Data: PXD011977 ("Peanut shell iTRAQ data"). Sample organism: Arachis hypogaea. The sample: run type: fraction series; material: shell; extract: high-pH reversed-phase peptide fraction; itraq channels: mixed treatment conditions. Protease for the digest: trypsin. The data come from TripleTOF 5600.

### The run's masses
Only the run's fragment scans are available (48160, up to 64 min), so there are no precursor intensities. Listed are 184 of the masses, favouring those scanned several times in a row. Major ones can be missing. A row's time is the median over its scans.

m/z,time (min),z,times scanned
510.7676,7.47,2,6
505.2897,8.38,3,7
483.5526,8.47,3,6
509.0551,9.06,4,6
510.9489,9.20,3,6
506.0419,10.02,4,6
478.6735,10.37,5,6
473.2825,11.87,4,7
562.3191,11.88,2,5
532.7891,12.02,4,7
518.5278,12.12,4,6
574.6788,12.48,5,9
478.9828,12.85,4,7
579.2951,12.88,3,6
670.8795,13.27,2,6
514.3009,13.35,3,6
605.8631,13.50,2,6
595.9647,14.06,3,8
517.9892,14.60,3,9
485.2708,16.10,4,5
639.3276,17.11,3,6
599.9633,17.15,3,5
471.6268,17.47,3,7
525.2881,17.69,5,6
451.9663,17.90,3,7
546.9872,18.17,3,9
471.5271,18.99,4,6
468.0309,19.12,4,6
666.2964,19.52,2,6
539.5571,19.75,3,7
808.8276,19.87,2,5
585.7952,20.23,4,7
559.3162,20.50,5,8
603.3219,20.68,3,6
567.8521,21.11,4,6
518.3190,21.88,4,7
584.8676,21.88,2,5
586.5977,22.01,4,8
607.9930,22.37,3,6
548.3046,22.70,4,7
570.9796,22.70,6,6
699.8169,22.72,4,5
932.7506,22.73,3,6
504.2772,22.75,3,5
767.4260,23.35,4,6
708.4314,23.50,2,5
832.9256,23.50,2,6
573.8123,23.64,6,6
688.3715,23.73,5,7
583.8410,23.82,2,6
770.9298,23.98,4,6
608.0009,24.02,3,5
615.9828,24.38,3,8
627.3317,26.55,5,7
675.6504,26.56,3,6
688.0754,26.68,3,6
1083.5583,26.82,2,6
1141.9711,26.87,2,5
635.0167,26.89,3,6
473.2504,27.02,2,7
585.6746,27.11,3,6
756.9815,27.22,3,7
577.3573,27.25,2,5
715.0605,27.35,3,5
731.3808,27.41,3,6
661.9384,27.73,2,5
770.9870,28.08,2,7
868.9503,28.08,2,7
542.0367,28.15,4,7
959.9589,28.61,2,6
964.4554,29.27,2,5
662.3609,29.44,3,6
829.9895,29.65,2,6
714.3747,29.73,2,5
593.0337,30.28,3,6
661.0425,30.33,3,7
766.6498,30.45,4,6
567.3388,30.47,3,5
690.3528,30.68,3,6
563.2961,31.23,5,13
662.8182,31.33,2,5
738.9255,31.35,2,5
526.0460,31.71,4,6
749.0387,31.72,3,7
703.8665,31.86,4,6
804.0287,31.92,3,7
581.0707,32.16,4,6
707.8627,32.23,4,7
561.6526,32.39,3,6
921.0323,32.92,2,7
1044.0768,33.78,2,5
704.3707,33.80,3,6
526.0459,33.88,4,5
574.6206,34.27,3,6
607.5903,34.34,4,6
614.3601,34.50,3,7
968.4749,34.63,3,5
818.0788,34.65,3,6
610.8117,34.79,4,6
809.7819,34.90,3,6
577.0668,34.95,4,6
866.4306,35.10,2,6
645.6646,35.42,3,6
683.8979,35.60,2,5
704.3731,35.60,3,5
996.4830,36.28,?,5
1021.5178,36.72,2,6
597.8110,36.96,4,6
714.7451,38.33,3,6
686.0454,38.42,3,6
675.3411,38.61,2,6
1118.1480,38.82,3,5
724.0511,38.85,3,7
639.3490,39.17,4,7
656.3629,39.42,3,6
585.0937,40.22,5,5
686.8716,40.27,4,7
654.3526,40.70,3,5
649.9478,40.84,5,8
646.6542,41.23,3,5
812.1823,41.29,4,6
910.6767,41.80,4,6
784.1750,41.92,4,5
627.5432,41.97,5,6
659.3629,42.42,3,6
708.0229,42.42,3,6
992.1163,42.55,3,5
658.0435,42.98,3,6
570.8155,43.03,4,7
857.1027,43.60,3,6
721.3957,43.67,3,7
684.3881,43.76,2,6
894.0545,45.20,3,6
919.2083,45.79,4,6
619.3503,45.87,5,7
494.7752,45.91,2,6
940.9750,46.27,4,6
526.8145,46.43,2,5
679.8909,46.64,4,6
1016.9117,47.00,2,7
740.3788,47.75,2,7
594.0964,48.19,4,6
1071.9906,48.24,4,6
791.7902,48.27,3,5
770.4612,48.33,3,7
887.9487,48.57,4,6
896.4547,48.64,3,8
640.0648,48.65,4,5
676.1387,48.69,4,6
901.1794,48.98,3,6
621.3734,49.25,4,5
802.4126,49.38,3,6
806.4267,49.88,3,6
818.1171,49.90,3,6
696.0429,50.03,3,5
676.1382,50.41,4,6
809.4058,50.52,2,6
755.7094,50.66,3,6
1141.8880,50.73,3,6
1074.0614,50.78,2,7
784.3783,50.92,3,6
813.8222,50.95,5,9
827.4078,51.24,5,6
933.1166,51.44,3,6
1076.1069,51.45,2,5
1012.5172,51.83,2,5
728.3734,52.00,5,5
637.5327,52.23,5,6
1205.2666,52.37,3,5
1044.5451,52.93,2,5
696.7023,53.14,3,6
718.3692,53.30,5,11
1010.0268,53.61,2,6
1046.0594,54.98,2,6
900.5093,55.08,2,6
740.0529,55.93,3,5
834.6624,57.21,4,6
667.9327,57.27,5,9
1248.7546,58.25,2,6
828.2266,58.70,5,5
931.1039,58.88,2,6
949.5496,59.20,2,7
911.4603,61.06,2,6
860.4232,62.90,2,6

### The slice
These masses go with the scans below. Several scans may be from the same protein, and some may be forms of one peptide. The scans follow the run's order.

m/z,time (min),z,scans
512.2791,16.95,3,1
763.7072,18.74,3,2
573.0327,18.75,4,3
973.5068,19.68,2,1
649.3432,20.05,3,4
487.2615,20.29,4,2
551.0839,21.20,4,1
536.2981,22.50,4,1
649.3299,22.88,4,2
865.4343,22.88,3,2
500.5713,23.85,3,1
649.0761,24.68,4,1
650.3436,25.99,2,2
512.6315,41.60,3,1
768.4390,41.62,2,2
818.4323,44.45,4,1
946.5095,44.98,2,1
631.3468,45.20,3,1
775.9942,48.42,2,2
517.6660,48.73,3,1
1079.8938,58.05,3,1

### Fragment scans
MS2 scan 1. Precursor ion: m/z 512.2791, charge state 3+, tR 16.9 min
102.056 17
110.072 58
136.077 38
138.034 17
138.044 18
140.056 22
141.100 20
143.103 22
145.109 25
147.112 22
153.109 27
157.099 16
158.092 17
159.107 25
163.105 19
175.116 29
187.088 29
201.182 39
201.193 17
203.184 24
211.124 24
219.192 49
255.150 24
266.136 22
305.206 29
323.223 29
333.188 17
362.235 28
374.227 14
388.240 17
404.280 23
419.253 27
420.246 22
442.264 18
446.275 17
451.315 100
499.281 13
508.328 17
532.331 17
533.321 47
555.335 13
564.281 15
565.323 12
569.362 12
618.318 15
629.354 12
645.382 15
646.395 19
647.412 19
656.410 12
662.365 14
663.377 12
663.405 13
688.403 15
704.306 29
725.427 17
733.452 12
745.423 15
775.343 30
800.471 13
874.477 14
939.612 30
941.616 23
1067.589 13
Peak labels: 175.116 y1, 333.188 y3, 446.275 y4, 688.403 y6, 745.423 y7, 874.477 y8, 362.235 b1, 419.253 b2, 532.331 b3, 158.092 y1-NH3, 102.056 Imm-E
Interpretation: (+304.21)-GGIEEGEIIASR (90%)
From: Membrane protein of ER body-like protein (Ahy_A09g045719, A0A445BMY9)

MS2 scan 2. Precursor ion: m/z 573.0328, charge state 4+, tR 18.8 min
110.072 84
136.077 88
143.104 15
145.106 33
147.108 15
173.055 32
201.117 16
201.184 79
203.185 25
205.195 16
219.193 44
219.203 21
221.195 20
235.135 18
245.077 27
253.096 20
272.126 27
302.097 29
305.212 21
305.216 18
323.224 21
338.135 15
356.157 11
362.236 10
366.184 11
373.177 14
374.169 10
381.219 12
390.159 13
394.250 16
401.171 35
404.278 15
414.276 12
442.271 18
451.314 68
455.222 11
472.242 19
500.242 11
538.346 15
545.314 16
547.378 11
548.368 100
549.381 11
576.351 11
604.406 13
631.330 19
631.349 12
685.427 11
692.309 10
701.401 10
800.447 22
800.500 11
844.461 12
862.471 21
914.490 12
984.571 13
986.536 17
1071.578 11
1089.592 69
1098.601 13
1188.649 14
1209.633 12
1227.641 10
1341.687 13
Peak labels: 451.314 y1, 548.368 y2, 685.427 y3, 800.447 y4, 984.571 y6, 1098.601 y7, 1227.641 y8, 1341.687 y9, 272.126 b3, 401.171 b4, 500.242 b5, 1209.633 y8-H2O, 302.097 int. GDE, 110.072 Imm-H, 136.077 Imm-Y, 305.212 tag ion
Interpretation: VGDEVYGDINENALDHPK(+304.21) (99%)
From: a variant or close relative of Enoyl reductase (ER) domain-containing protein (Ahy_A06g029967, A0A445CUR8)

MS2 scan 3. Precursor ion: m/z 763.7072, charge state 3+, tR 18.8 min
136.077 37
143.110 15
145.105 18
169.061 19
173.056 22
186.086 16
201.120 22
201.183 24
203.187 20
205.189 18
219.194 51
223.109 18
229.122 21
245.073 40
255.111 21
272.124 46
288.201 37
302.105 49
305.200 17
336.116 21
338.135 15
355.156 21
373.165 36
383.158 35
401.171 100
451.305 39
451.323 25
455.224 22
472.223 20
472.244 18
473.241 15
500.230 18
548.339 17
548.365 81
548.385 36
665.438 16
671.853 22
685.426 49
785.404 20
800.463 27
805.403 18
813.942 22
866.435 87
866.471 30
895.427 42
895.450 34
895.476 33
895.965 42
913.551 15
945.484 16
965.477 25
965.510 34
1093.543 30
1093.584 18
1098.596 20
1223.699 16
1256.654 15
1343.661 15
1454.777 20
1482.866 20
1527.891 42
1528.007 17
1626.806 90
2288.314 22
Same neutral mass as scan 2, in a different charge state and at about the same time. The peaks in common include scan 2's b3, b4, b5, y1, y2, y3, y4 and y7.
Peak labels: 451.323 y1, 548.365 y2, 685.426 y3, 800.463 y4, 913.551 y5, 1098.596 y7, 1454.777 y10, 785.404 y11++, 1626.806 y12, 895.450 y13++, 272.124 b3, 401.171 b4, 500.230 b5, 805.403 y12-NH3++, 383.158 b4-H2O, 336.116 int. YGD, 136.077 Imm-Y
Interpretation: VGDEVYGDINENALDHPK(+304.21) (99%)
From: a variant or close relative of Enoyl reductase (ER) domain-containing protein (Ahy_A06g029967, A0A445CUR8)

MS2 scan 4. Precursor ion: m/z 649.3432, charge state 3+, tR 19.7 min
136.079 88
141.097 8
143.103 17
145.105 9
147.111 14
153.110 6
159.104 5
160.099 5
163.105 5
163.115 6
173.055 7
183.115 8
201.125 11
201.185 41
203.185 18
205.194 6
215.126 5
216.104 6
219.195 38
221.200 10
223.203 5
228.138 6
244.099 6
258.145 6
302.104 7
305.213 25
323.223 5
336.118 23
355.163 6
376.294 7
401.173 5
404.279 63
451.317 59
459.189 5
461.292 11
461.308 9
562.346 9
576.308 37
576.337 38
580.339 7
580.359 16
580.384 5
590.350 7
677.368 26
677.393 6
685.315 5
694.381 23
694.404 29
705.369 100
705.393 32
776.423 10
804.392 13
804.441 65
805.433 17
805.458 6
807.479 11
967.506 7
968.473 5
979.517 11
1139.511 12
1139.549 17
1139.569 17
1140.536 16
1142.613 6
Peak labels: 451.317 y1, 580.359 y2, 694.404 y3, 807.479 y4, 979.517 y6, 1142.613 y7, 404.279 b1, 461.308 b2, 576.337 b3, 705.369 b4, 804.441 b5, 967.506 b6, 1139.549 b8, 562.346 y2-H2O, 677.368 y3-NH3, 173.055 int. GD, 336.118 int. YGD, 305.213 tag ion
Interpretation: (+304.21)-VGDEVYGDINEK(+304.21) (99%)
From: Enoyl reductase (ER) domain-containing protein (Ahy_A06g029967, A0A445CUR8)

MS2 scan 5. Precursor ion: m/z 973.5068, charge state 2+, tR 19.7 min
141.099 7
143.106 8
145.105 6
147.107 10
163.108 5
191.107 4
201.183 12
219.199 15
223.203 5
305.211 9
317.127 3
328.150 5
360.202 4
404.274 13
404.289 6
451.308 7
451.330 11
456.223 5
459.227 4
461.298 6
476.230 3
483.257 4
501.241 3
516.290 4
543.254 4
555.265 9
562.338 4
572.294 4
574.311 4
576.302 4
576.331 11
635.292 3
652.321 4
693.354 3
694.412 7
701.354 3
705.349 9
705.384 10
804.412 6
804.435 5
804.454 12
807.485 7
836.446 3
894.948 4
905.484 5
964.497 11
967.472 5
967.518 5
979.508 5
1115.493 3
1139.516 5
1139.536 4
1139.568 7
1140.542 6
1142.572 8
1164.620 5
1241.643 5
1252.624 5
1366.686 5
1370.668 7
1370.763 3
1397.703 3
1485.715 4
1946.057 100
Same neutral mass as scan 4, in a different charge state and at about the same time. The peaks in common include scan 4's b2, b3, b4, b5, b6, b8, y3 and y4.
Peak labels: 694.412 y3, 807.485 y4, 1485.715 y10, 404.274 b1, 461.298 b2, 576.331 b3, 705.384 b4, 804.435 b5, 967.518 b6, 1139.568 b8, 1252.624 b9, 1366.686 b10, 905.484 y5-NH3, 964.497 prec-H2O++, 305.211 tag ion
Interpretation: (+304.21)-VGDEVYGDINEK(+304.21) (99%)
From: Enoyl reductase (ER) domain-containing protein (Ahy_A06g029967, A0A445CUR8)

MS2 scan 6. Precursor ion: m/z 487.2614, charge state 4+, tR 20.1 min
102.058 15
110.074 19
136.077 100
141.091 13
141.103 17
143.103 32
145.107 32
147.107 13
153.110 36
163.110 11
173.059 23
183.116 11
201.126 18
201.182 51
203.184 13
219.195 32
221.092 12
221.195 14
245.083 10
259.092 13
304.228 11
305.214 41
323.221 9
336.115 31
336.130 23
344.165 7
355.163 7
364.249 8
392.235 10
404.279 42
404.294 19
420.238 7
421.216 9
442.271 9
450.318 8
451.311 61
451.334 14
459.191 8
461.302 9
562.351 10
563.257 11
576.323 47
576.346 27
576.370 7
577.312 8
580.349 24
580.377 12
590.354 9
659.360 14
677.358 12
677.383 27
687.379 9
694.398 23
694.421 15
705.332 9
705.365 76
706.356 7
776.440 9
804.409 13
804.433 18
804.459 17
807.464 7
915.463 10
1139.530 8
Same neutral mass as scan 4, in a different charge state and at about the same time. The peaks in common include that scan's b3, b4, b5, b8, y1, y2, y3 and y4.
Peak labels: 451.311 y1, 580.349 y2, 694.398 y3, 807.464 y4, 404.279 b1, 461.302 b2, 576.323 b3, 705.365 b4, 804.433 b5, 1139.530 b8, 562.351 y2-H2O, 677.383 y3-NH3, 677.358 y9-NH3++, 776.440 a5, 336.115 int. YGD, 136.077 Imm-Y
Interpretation: (+304.21)-VGDEVYGDINEK(+304.21) (99%)
From: Enoyl reductase (ER) domain-containing protein (Ahy_A06g029967, A0A445CUR8)

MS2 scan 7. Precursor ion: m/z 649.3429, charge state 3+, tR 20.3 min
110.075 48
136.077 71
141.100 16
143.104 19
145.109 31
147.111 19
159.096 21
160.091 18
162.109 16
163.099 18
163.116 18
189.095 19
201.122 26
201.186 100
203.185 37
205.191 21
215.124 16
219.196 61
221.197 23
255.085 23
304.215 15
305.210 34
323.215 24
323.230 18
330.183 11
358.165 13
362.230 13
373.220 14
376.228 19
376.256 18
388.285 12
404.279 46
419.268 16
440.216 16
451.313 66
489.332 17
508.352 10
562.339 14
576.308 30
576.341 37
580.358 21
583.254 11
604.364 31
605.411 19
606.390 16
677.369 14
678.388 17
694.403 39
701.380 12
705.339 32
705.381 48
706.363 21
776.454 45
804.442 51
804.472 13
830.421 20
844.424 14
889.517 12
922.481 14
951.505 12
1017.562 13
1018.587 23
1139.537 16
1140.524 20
The same precursor as scan 4. Shared peaks include scan 4's b1, b3, b4, b5, b8, y1, y2 and y3.
Peak labels: 451.313 y1, 580.358 y2, 694.403 y3, 404.279 b1, 576.341 b3, 705.381 b4, 804.442 b5, 1139.537 b8, 562.339 y2-H2O, 677.369 y3-NH3, 136.077 Imm-Y, 305.210 tag ion
Interpretation: (+304.21)-VGDEVYGDINEK(+304.21) (99%)
From: Enoyl reductase (ER) domain-containing protein (Ahy_A06g029967, A0A445CUR8)

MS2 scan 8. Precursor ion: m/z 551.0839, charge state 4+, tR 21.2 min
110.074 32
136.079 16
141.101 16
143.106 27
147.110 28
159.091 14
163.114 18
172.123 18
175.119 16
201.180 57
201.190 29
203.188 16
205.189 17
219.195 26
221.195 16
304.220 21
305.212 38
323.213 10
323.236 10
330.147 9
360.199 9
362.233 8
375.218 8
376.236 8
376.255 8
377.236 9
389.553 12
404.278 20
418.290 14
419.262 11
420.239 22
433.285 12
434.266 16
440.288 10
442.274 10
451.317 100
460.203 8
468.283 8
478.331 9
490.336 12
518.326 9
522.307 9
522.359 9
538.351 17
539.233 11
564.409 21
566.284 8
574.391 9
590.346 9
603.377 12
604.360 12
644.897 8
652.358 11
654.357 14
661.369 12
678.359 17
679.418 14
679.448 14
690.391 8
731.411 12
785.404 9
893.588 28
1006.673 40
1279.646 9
Peak labels: 451.317 y1, 564.409 y2, 679.418 y3, 404.278 b1, 893.588 b3, 1006.673 b4, 644.897 b7++, 305.212 tag ion
Interpretation: (+304.21)-VGK(+304.21)LPGQSFDIK(+304.21) (99%)
From: Carboxypeptidase (Ahy_A01g001402, A0A445EN51)

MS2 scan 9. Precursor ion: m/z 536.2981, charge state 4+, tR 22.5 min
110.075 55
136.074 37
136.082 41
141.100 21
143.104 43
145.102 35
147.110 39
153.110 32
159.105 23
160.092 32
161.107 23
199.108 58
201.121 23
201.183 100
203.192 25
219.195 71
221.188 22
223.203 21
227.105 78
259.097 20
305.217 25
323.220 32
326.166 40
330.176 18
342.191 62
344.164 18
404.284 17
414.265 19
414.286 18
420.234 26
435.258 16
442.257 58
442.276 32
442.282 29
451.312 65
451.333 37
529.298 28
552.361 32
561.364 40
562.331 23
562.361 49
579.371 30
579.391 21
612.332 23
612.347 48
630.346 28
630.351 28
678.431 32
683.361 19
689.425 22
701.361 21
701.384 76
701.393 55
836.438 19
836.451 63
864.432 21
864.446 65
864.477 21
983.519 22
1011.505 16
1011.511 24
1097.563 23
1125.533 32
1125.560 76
Peak labels: 451.312 y1, 579.371 y2, 678.431 y3, 442.276 b1, 529.298 b2, 630.351 b3, 701.393 b4, 864.446 b5, 1011.511 b6, 1125.560 b7, 561.364 y2-H2O, 562.361 y2-NH3, 612.347 b3-H2O, 683.361 b4-H2O, 342.191 b4-H2O++, 836.451 a5, 983.519 a6, 1097.563 a7, 136.074 Imm-Y
Interpretation: (+304.21)-HSTAYFNLPEVQK(+304.21) (99%)
From: Carboxypeptidase (Ahy_A01g001402, A0A445EN51)

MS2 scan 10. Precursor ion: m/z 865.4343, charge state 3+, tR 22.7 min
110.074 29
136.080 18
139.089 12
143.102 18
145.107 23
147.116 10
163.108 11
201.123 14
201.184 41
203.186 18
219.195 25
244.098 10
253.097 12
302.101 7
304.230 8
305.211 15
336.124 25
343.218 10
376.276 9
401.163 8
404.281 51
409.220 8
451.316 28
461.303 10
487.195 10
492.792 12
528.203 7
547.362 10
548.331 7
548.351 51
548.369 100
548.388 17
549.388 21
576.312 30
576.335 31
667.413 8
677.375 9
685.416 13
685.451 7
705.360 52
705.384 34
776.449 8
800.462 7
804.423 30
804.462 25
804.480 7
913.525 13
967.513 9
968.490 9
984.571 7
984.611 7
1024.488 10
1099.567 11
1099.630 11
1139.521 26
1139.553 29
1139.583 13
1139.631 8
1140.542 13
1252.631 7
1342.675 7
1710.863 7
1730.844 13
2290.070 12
Against scan 2, this peptide measures about 305.18 Da heavier. Recurring here: that scan's y1, y2, y4 and y6.
Peak labels: 451.316 y1, 548.369 y2, 343.218 y3++, 800.462 y4, 913.525 y5, 984.571 y6, 492.792 y6++, 1342.675 y9, 404.281 b1, 461.303 b2, 576.335 b3, 967.513 b6, 1139.553 b8, 1252.631 b9, 667.413 y3-H2O, 548.331 a3, 401.163 int. GDEV, 110.074 Imm-H, 305.211 tag ion
Interpretation: (+304.21)-VGDEVYGDINEN(+0.98)ALDHPK(+304.21) (55%) or (+304.21)-VGDEVYGDIN(+0.98)ENALDHPK(+304.21) (40%)
Too few site-determining ions to place the modification firmly.
From: a variant or close relative of Enoyl reductase (ER) domain-containing protein (Ahy_A06g029967, A0A445CUR8)

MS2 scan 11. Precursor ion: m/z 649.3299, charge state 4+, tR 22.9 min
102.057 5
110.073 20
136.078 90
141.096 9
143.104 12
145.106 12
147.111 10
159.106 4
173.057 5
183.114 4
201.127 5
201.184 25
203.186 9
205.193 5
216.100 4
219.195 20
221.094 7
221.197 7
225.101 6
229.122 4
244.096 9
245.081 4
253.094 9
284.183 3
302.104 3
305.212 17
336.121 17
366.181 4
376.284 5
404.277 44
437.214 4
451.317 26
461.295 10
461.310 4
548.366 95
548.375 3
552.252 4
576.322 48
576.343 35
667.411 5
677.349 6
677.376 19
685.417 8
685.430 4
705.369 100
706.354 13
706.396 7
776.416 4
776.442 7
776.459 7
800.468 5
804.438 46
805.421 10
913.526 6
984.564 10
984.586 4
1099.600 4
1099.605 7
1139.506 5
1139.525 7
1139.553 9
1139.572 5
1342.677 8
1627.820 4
Relative to scan 2, the neutral mass is about 305.19 Da heavier. Shared peaks include that scan's y1, y2, y3 and y6.
Peak labels: 451.317 y1, 548.375 y2, 685.430 y3, 800.468 y4, 913.526 y5, 984.586 y6, 1099.605 y7, 1342.677 y9, 1627.820 y12, 404.277 b1, 461.295 b2, 576.322 b3, 705.369 b4, 804.438 b5, 1139.553 b8, 805.421 y12-H2O++, 376.284 a1, 677.376 a4, 776.442 a5, 221.094 int. YG, 253.094 int. DH, 336.121 int. YGD, 437.214 int. ALDH, 110.073 Imm-H, 136.078 Imm-Y, 305.212 tag ion
Interpretation: (+304.21)-VGDEVYGDINEN(+0.98)ALDHPK(+304.21) (90%) or (+304.21)-VGDEVYGDIN(+0.98)ENALDHPK(+304.21) (10%)
Too few site-determining ions to place the modification firmly.
From: a variant or close relative of Enoyl reductase (ER) domain-containing protein (Ahy_A06g029967, A0A445CUR8)

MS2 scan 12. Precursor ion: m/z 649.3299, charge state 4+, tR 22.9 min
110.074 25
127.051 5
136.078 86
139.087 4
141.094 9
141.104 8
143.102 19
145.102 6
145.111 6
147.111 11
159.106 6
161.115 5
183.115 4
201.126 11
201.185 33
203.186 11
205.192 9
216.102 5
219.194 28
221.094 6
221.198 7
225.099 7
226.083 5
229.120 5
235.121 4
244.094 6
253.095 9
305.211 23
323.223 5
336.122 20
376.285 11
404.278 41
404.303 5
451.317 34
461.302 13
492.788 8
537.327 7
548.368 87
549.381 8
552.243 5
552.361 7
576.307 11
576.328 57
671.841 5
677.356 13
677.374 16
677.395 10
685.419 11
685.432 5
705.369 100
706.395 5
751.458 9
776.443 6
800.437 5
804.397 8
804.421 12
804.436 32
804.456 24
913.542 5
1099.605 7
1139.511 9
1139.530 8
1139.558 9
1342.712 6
Same precursor as scan 11 and at about the same time. Shared peaks include scan 11's b4, b5, b8, y1, y2, y3, y5 and y7.
Peak labels: 451.317 y1, 548.368 y2, 685.432 y3, 913.542 y5, 492.788 y6++, 1099.605 y7, 1342.712 y9, 671.841 y9++, 404.278 b1, 461.302 b2, 576.328 b3, 705.369 b4, 804.436 b5, 1139.558 b8, 376.285 a1, 677.374 a4, 776.443 a5, 225.099 int. DH-CO, 226.083 int. NE-H2O, 244.094 int. NE, 253.095 int. DH, 110.074 Imm-H, 136.078 Imm-Y, 305.211 tag ion
Interpretation: (+304.21)-VGDEVYGDINEN(+0.98)ALDHPK(+304.21) (85%) or (+304.21)-VGDEVYGDIN(+0.98)ENALDHPK(+304.21) (10%)
Too few site-determining ions to place the modification firmly.
From: a variant or close relative of Enoyl reductase (ER) domain-containing protein (Ahy_A06g029967, A0A445CUR8)

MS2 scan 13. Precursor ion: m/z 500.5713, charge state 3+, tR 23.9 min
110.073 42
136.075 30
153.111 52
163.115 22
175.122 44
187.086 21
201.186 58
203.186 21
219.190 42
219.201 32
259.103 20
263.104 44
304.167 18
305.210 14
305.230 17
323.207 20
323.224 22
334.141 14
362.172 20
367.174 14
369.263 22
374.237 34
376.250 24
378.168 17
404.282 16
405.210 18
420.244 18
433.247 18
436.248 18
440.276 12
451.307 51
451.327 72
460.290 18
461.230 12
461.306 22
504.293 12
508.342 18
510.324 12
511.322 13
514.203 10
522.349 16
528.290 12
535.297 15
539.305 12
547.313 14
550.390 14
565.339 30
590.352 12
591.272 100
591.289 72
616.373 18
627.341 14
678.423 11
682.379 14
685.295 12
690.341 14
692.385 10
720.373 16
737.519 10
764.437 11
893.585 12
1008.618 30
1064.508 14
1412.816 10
Peak labels: 175.122 y1, 304.167 y2, 405.210 y3, 591.272 y5, 690.341 y6, 263.104 b2, 362.172 b3, 461.230 b4, 433.247 a4, 378.168 int. VYD, 136.075 Imm-Y
Interpretation: FDVVYDAVGETER (99%)
From: Enoyl reductase (ER) domain-containing protein (Ahy_A06g029967, A0A445CUR8)

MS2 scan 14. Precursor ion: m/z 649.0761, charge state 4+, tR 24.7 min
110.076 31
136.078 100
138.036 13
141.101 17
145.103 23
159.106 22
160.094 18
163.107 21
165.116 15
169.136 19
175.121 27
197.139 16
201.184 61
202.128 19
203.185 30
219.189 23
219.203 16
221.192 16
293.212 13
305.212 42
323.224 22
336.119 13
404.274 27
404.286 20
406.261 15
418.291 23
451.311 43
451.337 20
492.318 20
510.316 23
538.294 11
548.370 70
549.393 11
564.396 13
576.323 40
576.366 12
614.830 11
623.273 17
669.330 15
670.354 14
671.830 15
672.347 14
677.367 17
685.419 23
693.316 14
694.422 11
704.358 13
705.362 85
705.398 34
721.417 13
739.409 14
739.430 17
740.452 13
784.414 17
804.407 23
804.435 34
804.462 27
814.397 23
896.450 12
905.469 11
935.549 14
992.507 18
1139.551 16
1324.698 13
Against scan 2, this peptide measures about 304.17 Da heavier. The peaks in common include scan 2's y1, y2 and y3.
Peak labels: 451.311 y1, 548.370 y2, 685.419 y3, 404.286 b1, 576.323 b3, 705.362 b4, 804.435 b5, 1139.551 b8, 1324.698 y9-NH3, 677.367 a4, 336.119 int. YGD, 136.078 Imm-Y, 305.212 tag ion
Interpretation: (+304.21)-VGDEVYGDINENALDHPK(+304.21) (90%)
From: a variant or close relative of Enoyl reductase (ER) domain-containing protein (Ahy_A06g029967, A0A445CUR8)

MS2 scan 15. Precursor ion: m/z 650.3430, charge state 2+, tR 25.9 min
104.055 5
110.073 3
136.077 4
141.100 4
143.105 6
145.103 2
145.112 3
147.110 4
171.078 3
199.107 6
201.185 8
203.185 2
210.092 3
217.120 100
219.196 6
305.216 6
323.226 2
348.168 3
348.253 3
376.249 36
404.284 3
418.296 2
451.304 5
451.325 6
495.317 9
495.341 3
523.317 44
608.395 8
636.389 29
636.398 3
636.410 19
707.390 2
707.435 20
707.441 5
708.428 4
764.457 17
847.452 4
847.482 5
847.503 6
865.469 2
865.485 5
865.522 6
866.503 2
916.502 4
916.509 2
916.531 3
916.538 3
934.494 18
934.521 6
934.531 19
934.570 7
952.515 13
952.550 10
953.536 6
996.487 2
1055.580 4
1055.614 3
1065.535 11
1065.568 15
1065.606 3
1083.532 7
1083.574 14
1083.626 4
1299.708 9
Peak labels: 217.120 y2, 376.249 b1, 523.317 b2, 636.398 b3, 707.441 b4, 764.457 b5, 865.522 b6, 952.550 b7, 1083.574 b8, 199.107 y2-H2O, 847.503 b6-H2O, 934.531 b7-H2O, 1065.568 b8-H2O, 348.253 a1, 495.317 a2, 1055.580 a8, 104.055 Imm-M
Interpretation: (+304.21)-AFIAGTSMPT (99%)
From: Carboxypeptidase (Ahy_A01g001402, A0A445EN51)

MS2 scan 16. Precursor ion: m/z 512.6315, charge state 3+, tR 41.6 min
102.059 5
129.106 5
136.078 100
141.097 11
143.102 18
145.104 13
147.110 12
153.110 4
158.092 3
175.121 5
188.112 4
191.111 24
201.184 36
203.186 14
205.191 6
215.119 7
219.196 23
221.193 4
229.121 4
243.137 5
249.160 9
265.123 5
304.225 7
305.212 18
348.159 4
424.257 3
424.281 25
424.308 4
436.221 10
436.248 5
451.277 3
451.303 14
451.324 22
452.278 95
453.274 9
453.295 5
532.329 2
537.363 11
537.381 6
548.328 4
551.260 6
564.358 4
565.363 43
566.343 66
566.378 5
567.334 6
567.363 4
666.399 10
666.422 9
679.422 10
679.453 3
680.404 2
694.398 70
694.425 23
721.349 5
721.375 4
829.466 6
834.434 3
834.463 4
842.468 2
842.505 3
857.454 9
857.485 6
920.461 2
Peak labels: 451.324 y1, 566.343 y2, 679.422 y3, 842.505 y4, 452.278 b1, 565.363 b2, 694.398 b3, 857.485 b4, 548.328 y2-H2O, 424.281 a1, 537.363 a2, 666.422 a3, 136.078 Imm-Y, 305.212 tag ion
Interpretation: (+304.21)-FLEYLDK(+304.21) (99%)
From: AAA+ ATPase domain-containing protein (Ahy_A03g010386, A0A445DM32)

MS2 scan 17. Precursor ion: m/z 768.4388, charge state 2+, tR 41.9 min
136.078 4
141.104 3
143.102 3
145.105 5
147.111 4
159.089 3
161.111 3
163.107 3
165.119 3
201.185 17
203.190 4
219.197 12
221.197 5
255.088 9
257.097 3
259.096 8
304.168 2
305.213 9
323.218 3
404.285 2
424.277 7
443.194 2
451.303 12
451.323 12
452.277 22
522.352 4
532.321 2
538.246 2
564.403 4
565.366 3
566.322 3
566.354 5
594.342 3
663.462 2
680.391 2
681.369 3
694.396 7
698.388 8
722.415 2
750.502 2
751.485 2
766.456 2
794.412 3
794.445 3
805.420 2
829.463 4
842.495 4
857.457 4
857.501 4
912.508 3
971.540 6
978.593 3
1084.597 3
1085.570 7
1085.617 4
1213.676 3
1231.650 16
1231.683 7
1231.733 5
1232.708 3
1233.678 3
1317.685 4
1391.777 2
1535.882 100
The same neutral mass as scan 16, in a different charge state and at about the same time. Shared peaks include that scan's b1, b2, b3, y1, y2 and y4.
Peak labels: 451.323 y1, 566.354 y2, 842.495 y4, 971.540 y5, 452.277 b1, 565.366 b2, 694.396 b3, 857.457 b4, 1085.570 b6, 136.078 Imm-Y, 305.213 tag ion
Interpretation: (+304.21)-FLEYLDK(+304.21) (95%)
From: AAA+ ATPase domain-containing protein (Ahy_A03g010386, A0A445DM32)

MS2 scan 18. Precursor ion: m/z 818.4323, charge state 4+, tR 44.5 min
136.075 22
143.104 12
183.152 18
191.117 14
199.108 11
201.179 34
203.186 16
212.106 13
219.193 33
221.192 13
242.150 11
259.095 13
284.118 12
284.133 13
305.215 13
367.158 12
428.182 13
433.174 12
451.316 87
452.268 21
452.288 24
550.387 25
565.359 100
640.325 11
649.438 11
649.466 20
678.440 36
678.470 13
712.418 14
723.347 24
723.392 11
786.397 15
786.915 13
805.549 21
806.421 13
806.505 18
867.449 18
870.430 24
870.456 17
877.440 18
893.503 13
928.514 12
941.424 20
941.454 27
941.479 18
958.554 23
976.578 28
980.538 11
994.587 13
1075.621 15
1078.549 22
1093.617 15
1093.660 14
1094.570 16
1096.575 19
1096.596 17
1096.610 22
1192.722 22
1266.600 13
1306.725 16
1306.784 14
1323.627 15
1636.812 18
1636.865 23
Peak labels: 451.316 y1, 550.387 y2, 649.466 y3, 805.549 y5, 870.430 b5, 941.479 b6, 1323.627 b10-H2O, 136.075 Imm-Y, 305.215 tag ion
Interpretation: (+304.21)-M(+15.99)EAAFAPTDSPLPTIPGYDVAGVVVK(+304.21) picked at isotope +1 (60%) or another sequence or form (40%)
From: Enoyl reductase (ER) domain-containing protein (Ahy_A06g029967, A0A445CUR8), if the peptide is right

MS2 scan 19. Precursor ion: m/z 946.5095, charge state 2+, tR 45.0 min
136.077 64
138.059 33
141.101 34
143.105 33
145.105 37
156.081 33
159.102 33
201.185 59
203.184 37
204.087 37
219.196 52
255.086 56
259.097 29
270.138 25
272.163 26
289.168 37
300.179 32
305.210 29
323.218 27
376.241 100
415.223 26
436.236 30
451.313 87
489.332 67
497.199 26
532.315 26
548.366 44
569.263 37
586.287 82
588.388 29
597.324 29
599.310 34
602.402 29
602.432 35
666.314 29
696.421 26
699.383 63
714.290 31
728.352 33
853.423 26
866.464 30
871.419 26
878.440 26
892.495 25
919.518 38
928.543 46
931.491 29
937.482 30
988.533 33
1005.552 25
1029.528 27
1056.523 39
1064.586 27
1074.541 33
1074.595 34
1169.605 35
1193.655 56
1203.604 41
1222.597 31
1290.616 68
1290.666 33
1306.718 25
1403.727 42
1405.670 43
Peak labels: 586.287 y5, 699.383 y6, 1074.541 y9, 1203.604 y10, 1290.616 y11, 1403.727 y12, 376.241 b1, 489.332 b2, 602.402 b3, 1193.655 b8, 569.263 y5-NH3, 1056.523 y9-H2O, 305.210 tag ion
Interpretation: (+304.21)-ALLSEFVEIPAENR (90%)
From: AAA+ ATPase domain-containing protein (Ahy_A03g010386, A0A445DM32)

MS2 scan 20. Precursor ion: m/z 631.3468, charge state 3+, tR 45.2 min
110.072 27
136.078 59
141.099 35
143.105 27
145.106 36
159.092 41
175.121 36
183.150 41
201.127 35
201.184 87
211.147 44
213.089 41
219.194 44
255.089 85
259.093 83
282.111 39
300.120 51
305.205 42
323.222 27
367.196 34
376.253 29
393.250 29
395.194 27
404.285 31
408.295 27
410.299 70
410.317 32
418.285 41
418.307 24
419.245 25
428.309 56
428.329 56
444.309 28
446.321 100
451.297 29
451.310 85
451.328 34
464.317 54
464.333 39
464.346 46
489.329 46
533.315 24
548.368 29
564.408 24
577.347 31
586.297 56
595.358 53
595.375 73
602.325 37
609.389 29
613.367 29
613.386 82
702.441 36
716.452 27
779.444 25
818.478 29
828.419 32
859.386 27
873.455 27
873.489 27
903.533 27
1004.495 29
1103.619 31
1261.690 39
Peak labels: 175.121 y1, 586.297 y5, 828.419 y7, 376.253 b1, 489.329 b2, 818.478 b5
Interpretation: (+304.21)-ALLSEFVEIPAENR (90%)
From: AAA+ ATPase domain-containing protein (Ahy_A03g010386, A0A445DM32)

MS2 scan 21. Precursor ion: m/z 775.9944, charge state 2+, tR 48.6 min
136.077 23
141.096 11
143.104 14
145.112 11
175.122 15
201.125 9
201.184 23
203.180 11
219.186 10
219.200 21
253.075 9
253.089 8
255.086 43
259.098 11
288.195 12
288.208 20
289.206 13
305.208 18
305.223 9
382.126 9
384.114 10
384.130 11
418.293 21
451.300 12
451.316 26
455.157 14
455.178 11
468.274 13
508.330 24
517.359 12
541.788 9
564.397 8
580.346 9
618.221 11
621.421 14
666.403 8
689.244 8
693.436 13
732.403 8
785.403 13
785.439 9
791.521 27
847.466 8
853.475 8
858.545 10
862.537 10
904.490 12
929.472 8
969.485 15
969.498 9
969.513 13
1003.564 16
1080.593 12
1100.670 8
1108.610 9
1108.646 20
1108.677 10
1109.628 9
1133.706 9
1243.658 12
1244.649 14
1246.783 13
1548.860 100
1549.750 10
Peak labels: 451.316 y1, 580.346 y2, 693.436 y3, 1133.706 y7, 418.293 b1, 517.359 b2, 858.545 b5, 1100.670 b7, 305.208 tag ion
Interpretation: (+304.21)-IVEVLLEK(+304.21) (80%) or (+304.21)-LVLLDLEK(+304.21) (10%)
More than one sequence is compatible with the scan.
From: AAA+ ATPase domain-containing protein (Ahy_A03g010386, A0A445DM32), if the peptide is right

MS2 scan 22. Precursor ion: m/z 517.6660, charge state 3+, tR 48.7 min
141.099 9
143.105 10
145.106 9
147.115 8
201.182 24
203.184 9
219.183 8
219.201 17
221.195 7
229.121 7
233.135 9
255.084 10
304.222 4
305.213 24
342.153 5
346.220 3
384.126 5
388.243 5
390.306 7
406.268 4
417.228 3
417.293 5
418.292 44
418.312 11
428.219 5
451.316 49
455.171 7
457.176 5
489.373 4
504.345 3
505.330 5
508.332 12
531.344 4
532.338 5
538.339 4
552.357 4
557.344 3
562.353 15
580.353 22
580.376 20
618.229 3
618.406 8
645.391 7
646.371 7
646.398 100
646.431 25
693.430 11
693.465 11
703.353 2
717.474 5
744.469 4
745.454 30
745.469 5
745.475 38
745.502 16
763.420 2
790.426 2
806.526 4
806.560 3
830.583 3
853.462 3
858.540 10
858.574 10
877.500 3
Peak labels: 451.316 y1, 580.353 y2, 693.430 y3, 806.526 y4, 418.292 b1, 646.398 b3, 745.475 b4, 858.574 b5, 562.353 y2-H2O, 390.306 a1, 489.373 a2, 618.406 a3, 717.474 a4, 305.213 tag ion
Interpretation: (+304.21)-IVEVLLEK(+304.21) (98%)
From: AAA+ ATPase domain-containing protein (Ahy_A03g010386, A0A445DM32)

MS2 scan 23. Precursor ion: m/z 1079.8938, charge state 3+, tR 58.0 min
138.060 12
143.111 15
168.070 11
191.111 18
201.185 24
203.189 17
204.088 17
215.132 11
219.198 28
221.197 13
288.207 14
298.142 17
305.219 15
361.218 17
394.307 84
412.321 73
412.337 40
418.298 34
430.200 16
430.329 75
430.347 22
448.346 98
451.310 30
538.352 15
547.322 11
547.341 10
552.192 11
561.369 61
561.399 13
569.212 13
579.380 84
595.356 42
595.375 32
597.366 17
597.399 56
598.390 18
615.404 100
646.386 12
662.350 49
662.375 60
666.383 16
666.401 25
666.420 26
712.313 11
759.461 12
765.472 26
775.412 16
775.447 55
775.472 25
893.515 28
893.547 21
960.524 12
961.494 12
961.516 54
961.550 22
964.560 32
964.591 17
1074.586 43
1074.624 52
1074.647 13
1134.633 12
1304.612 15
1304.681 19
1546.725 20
Peak labels: 451.310 y1, 538.352 y2, 595.375 y3, 666.401 y4, 765.472 y5, 893.547 y7, 964.560 y8, 418.298 b1, 547.341 b2, 662.375 b3, 775.447 b4, 961.516 b5, 1074.624 b6, 1304.681 b8
Interpretation: (+304.21)-LEDLWLN(+0.98)DNQIDSLEGIAGAVAGSK(+304.21) (75%) or (+304.21)-LEDLWLNDN(+0.98)QIDSLEGIAGAVAGSK(+304.21) (10%) or another sequence or form (15%)
From: DYW domain-containing protein (Ahy_A10g049680, A0A445B7P4)

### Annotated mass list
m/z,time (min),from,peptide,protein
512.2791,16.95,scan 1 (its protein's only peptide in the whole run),(+304.21)-GGIEEGEIIASR,Membrane protein of ER body-like protein (A0A445BMY9) (rests on one peptide)
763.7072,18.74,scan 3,VGDEVYGDINENALDHPK(+304.21),a variant or close relative of Enoyl reductase (ER) domain-containing protein (A0A445CUR8)
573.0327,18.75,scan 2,VGDEVYGDINENALDHPK(+304.21),a variant or close relative of Enoyl reductase (ER) domain-containing protein (A0A445CUR8)
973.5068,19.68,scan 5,(+304.21)-VGDEVYGDINEK(+304.21),Enoyl reductase (ER) domain-containing protein (A0A445CUR8)
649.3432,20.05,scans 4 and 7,(+304.21)-VGDEVYGDINEK(+304.21),Enoyl reductase (ER) domain-containing protein (A0A445CUR8)
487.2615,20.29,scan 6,(+304.21)-VGDEVYGDINEK(+304.21),Enoyl reductase (ER) domain-containing protein (A0A445CUR8)
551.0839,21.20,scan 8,(+304.21)-VGK(+304.21)LPGQSFDIK(+304.21),Carboxypeptidase (A0A445EN51)
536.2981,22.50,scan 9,(+304.21)-HSTAYFNLPEVQK(+304.21),Carboxypeptidase (A0A445EN51)
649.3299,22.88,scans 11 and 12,(+304.21)-VGDEVYGDINEN(+0.98)ALDHPK(+304.21) (site uncertain),a variant or close relative of Enoyl reductase (ER) domain-containing protein (A0A445CUR8)
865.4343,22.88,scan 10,(+304.21)-VGDEVYGDINEN(+0.98)ALDHPK(+304.21) (site uncertain),a variant or close relative of Enoyl reductase (ER) domain-containing protein (A0A445CUR8)
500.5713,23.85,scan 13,FDVVYDAVGETER,Enoyl reductase (ER) domain-containing protein (A0A445CUR8)
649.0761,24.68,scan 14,(+304.21)-VGDEVYGDINENALDHPK(+304.21),a variant or close relative of Enoyl reductase (ER) domain-containing protein (A0A445CUR8)
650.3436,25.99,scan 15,(+304.21)-AFIAGTSMPT,Carboxypeptidase (A0A445EN51)
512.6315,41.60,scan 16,(+304.21)-FLEYLDK(+304.21),AAA+ ATPase domain-containing protein (A0A445DM32)
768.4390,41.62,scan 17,(+304.21)-FLEYLDK(+304.21),AAA+ ATPase domain-containing protein (A0A445DM32)
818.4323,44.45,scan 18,(+304.21)-M(+15.99)EAAFAPTDSPLPTIPGYDVAGVVVK(+304.21) picked at isotope +1 (uncertain),"Enoyl reductase (ER) domain-containing protein (A0A445CUR8), if the peptide is right"
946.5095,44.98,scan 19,(+304.21)-ALLSEFVEIPAENR,AAA+ ATPase domain-containing protein (A0A445DM32)
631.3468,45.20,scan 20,(+304.21)-ALLSEFVEIPAENR,AAA+ ATPase domain-containing protein (A0A445DM32)
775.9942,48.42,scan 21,(+304.21)-IVEVLLEK(+304.21) (uncertain),"AAA+ ATPase domain-containing protein (A0A445DM32), if the peptide is right"
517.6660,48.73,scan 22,(+304.21)-IVEVLLEK(+304.21),AAA+ ATPase domain-containing protein (A0A445DM32)
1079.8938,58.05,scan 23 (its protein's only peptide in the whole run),(+304.21)-LEDLWLN(+0.98)DNQIDSLEGIAGAVAGSK(+304.21) (uncertain),DYW domain-containing protein (A0A445B7P4) (rests on one peptide)

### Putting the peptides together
- Scans 2, 3, 4, 5, 6, 7, 10, 11, 12, 13 and 14: 3 peptides of Enoyl reductase (ER) domain-containing protein (Ahy_A06g029967, A0A445CUR8) or of its close relatives. Scan 18 may belong here too.
- Scans 8, 9 and 15: 3 peptides of Carboxypeptidase (Ahy_A01g001402, A0A445EN51). These scans cover residues 35-46, 317-329 and 450-459 of its 466 residues.
- Scans 16, 17, 19, 20 and 22: 3 peptides of AAA+ ATPase domain-containing protein (Ahy_A03g010386, A0A445DM32). These scans cover residues 109-115, 659-666 and 676-689 of its 700 residues. Scan 21 may belong here too.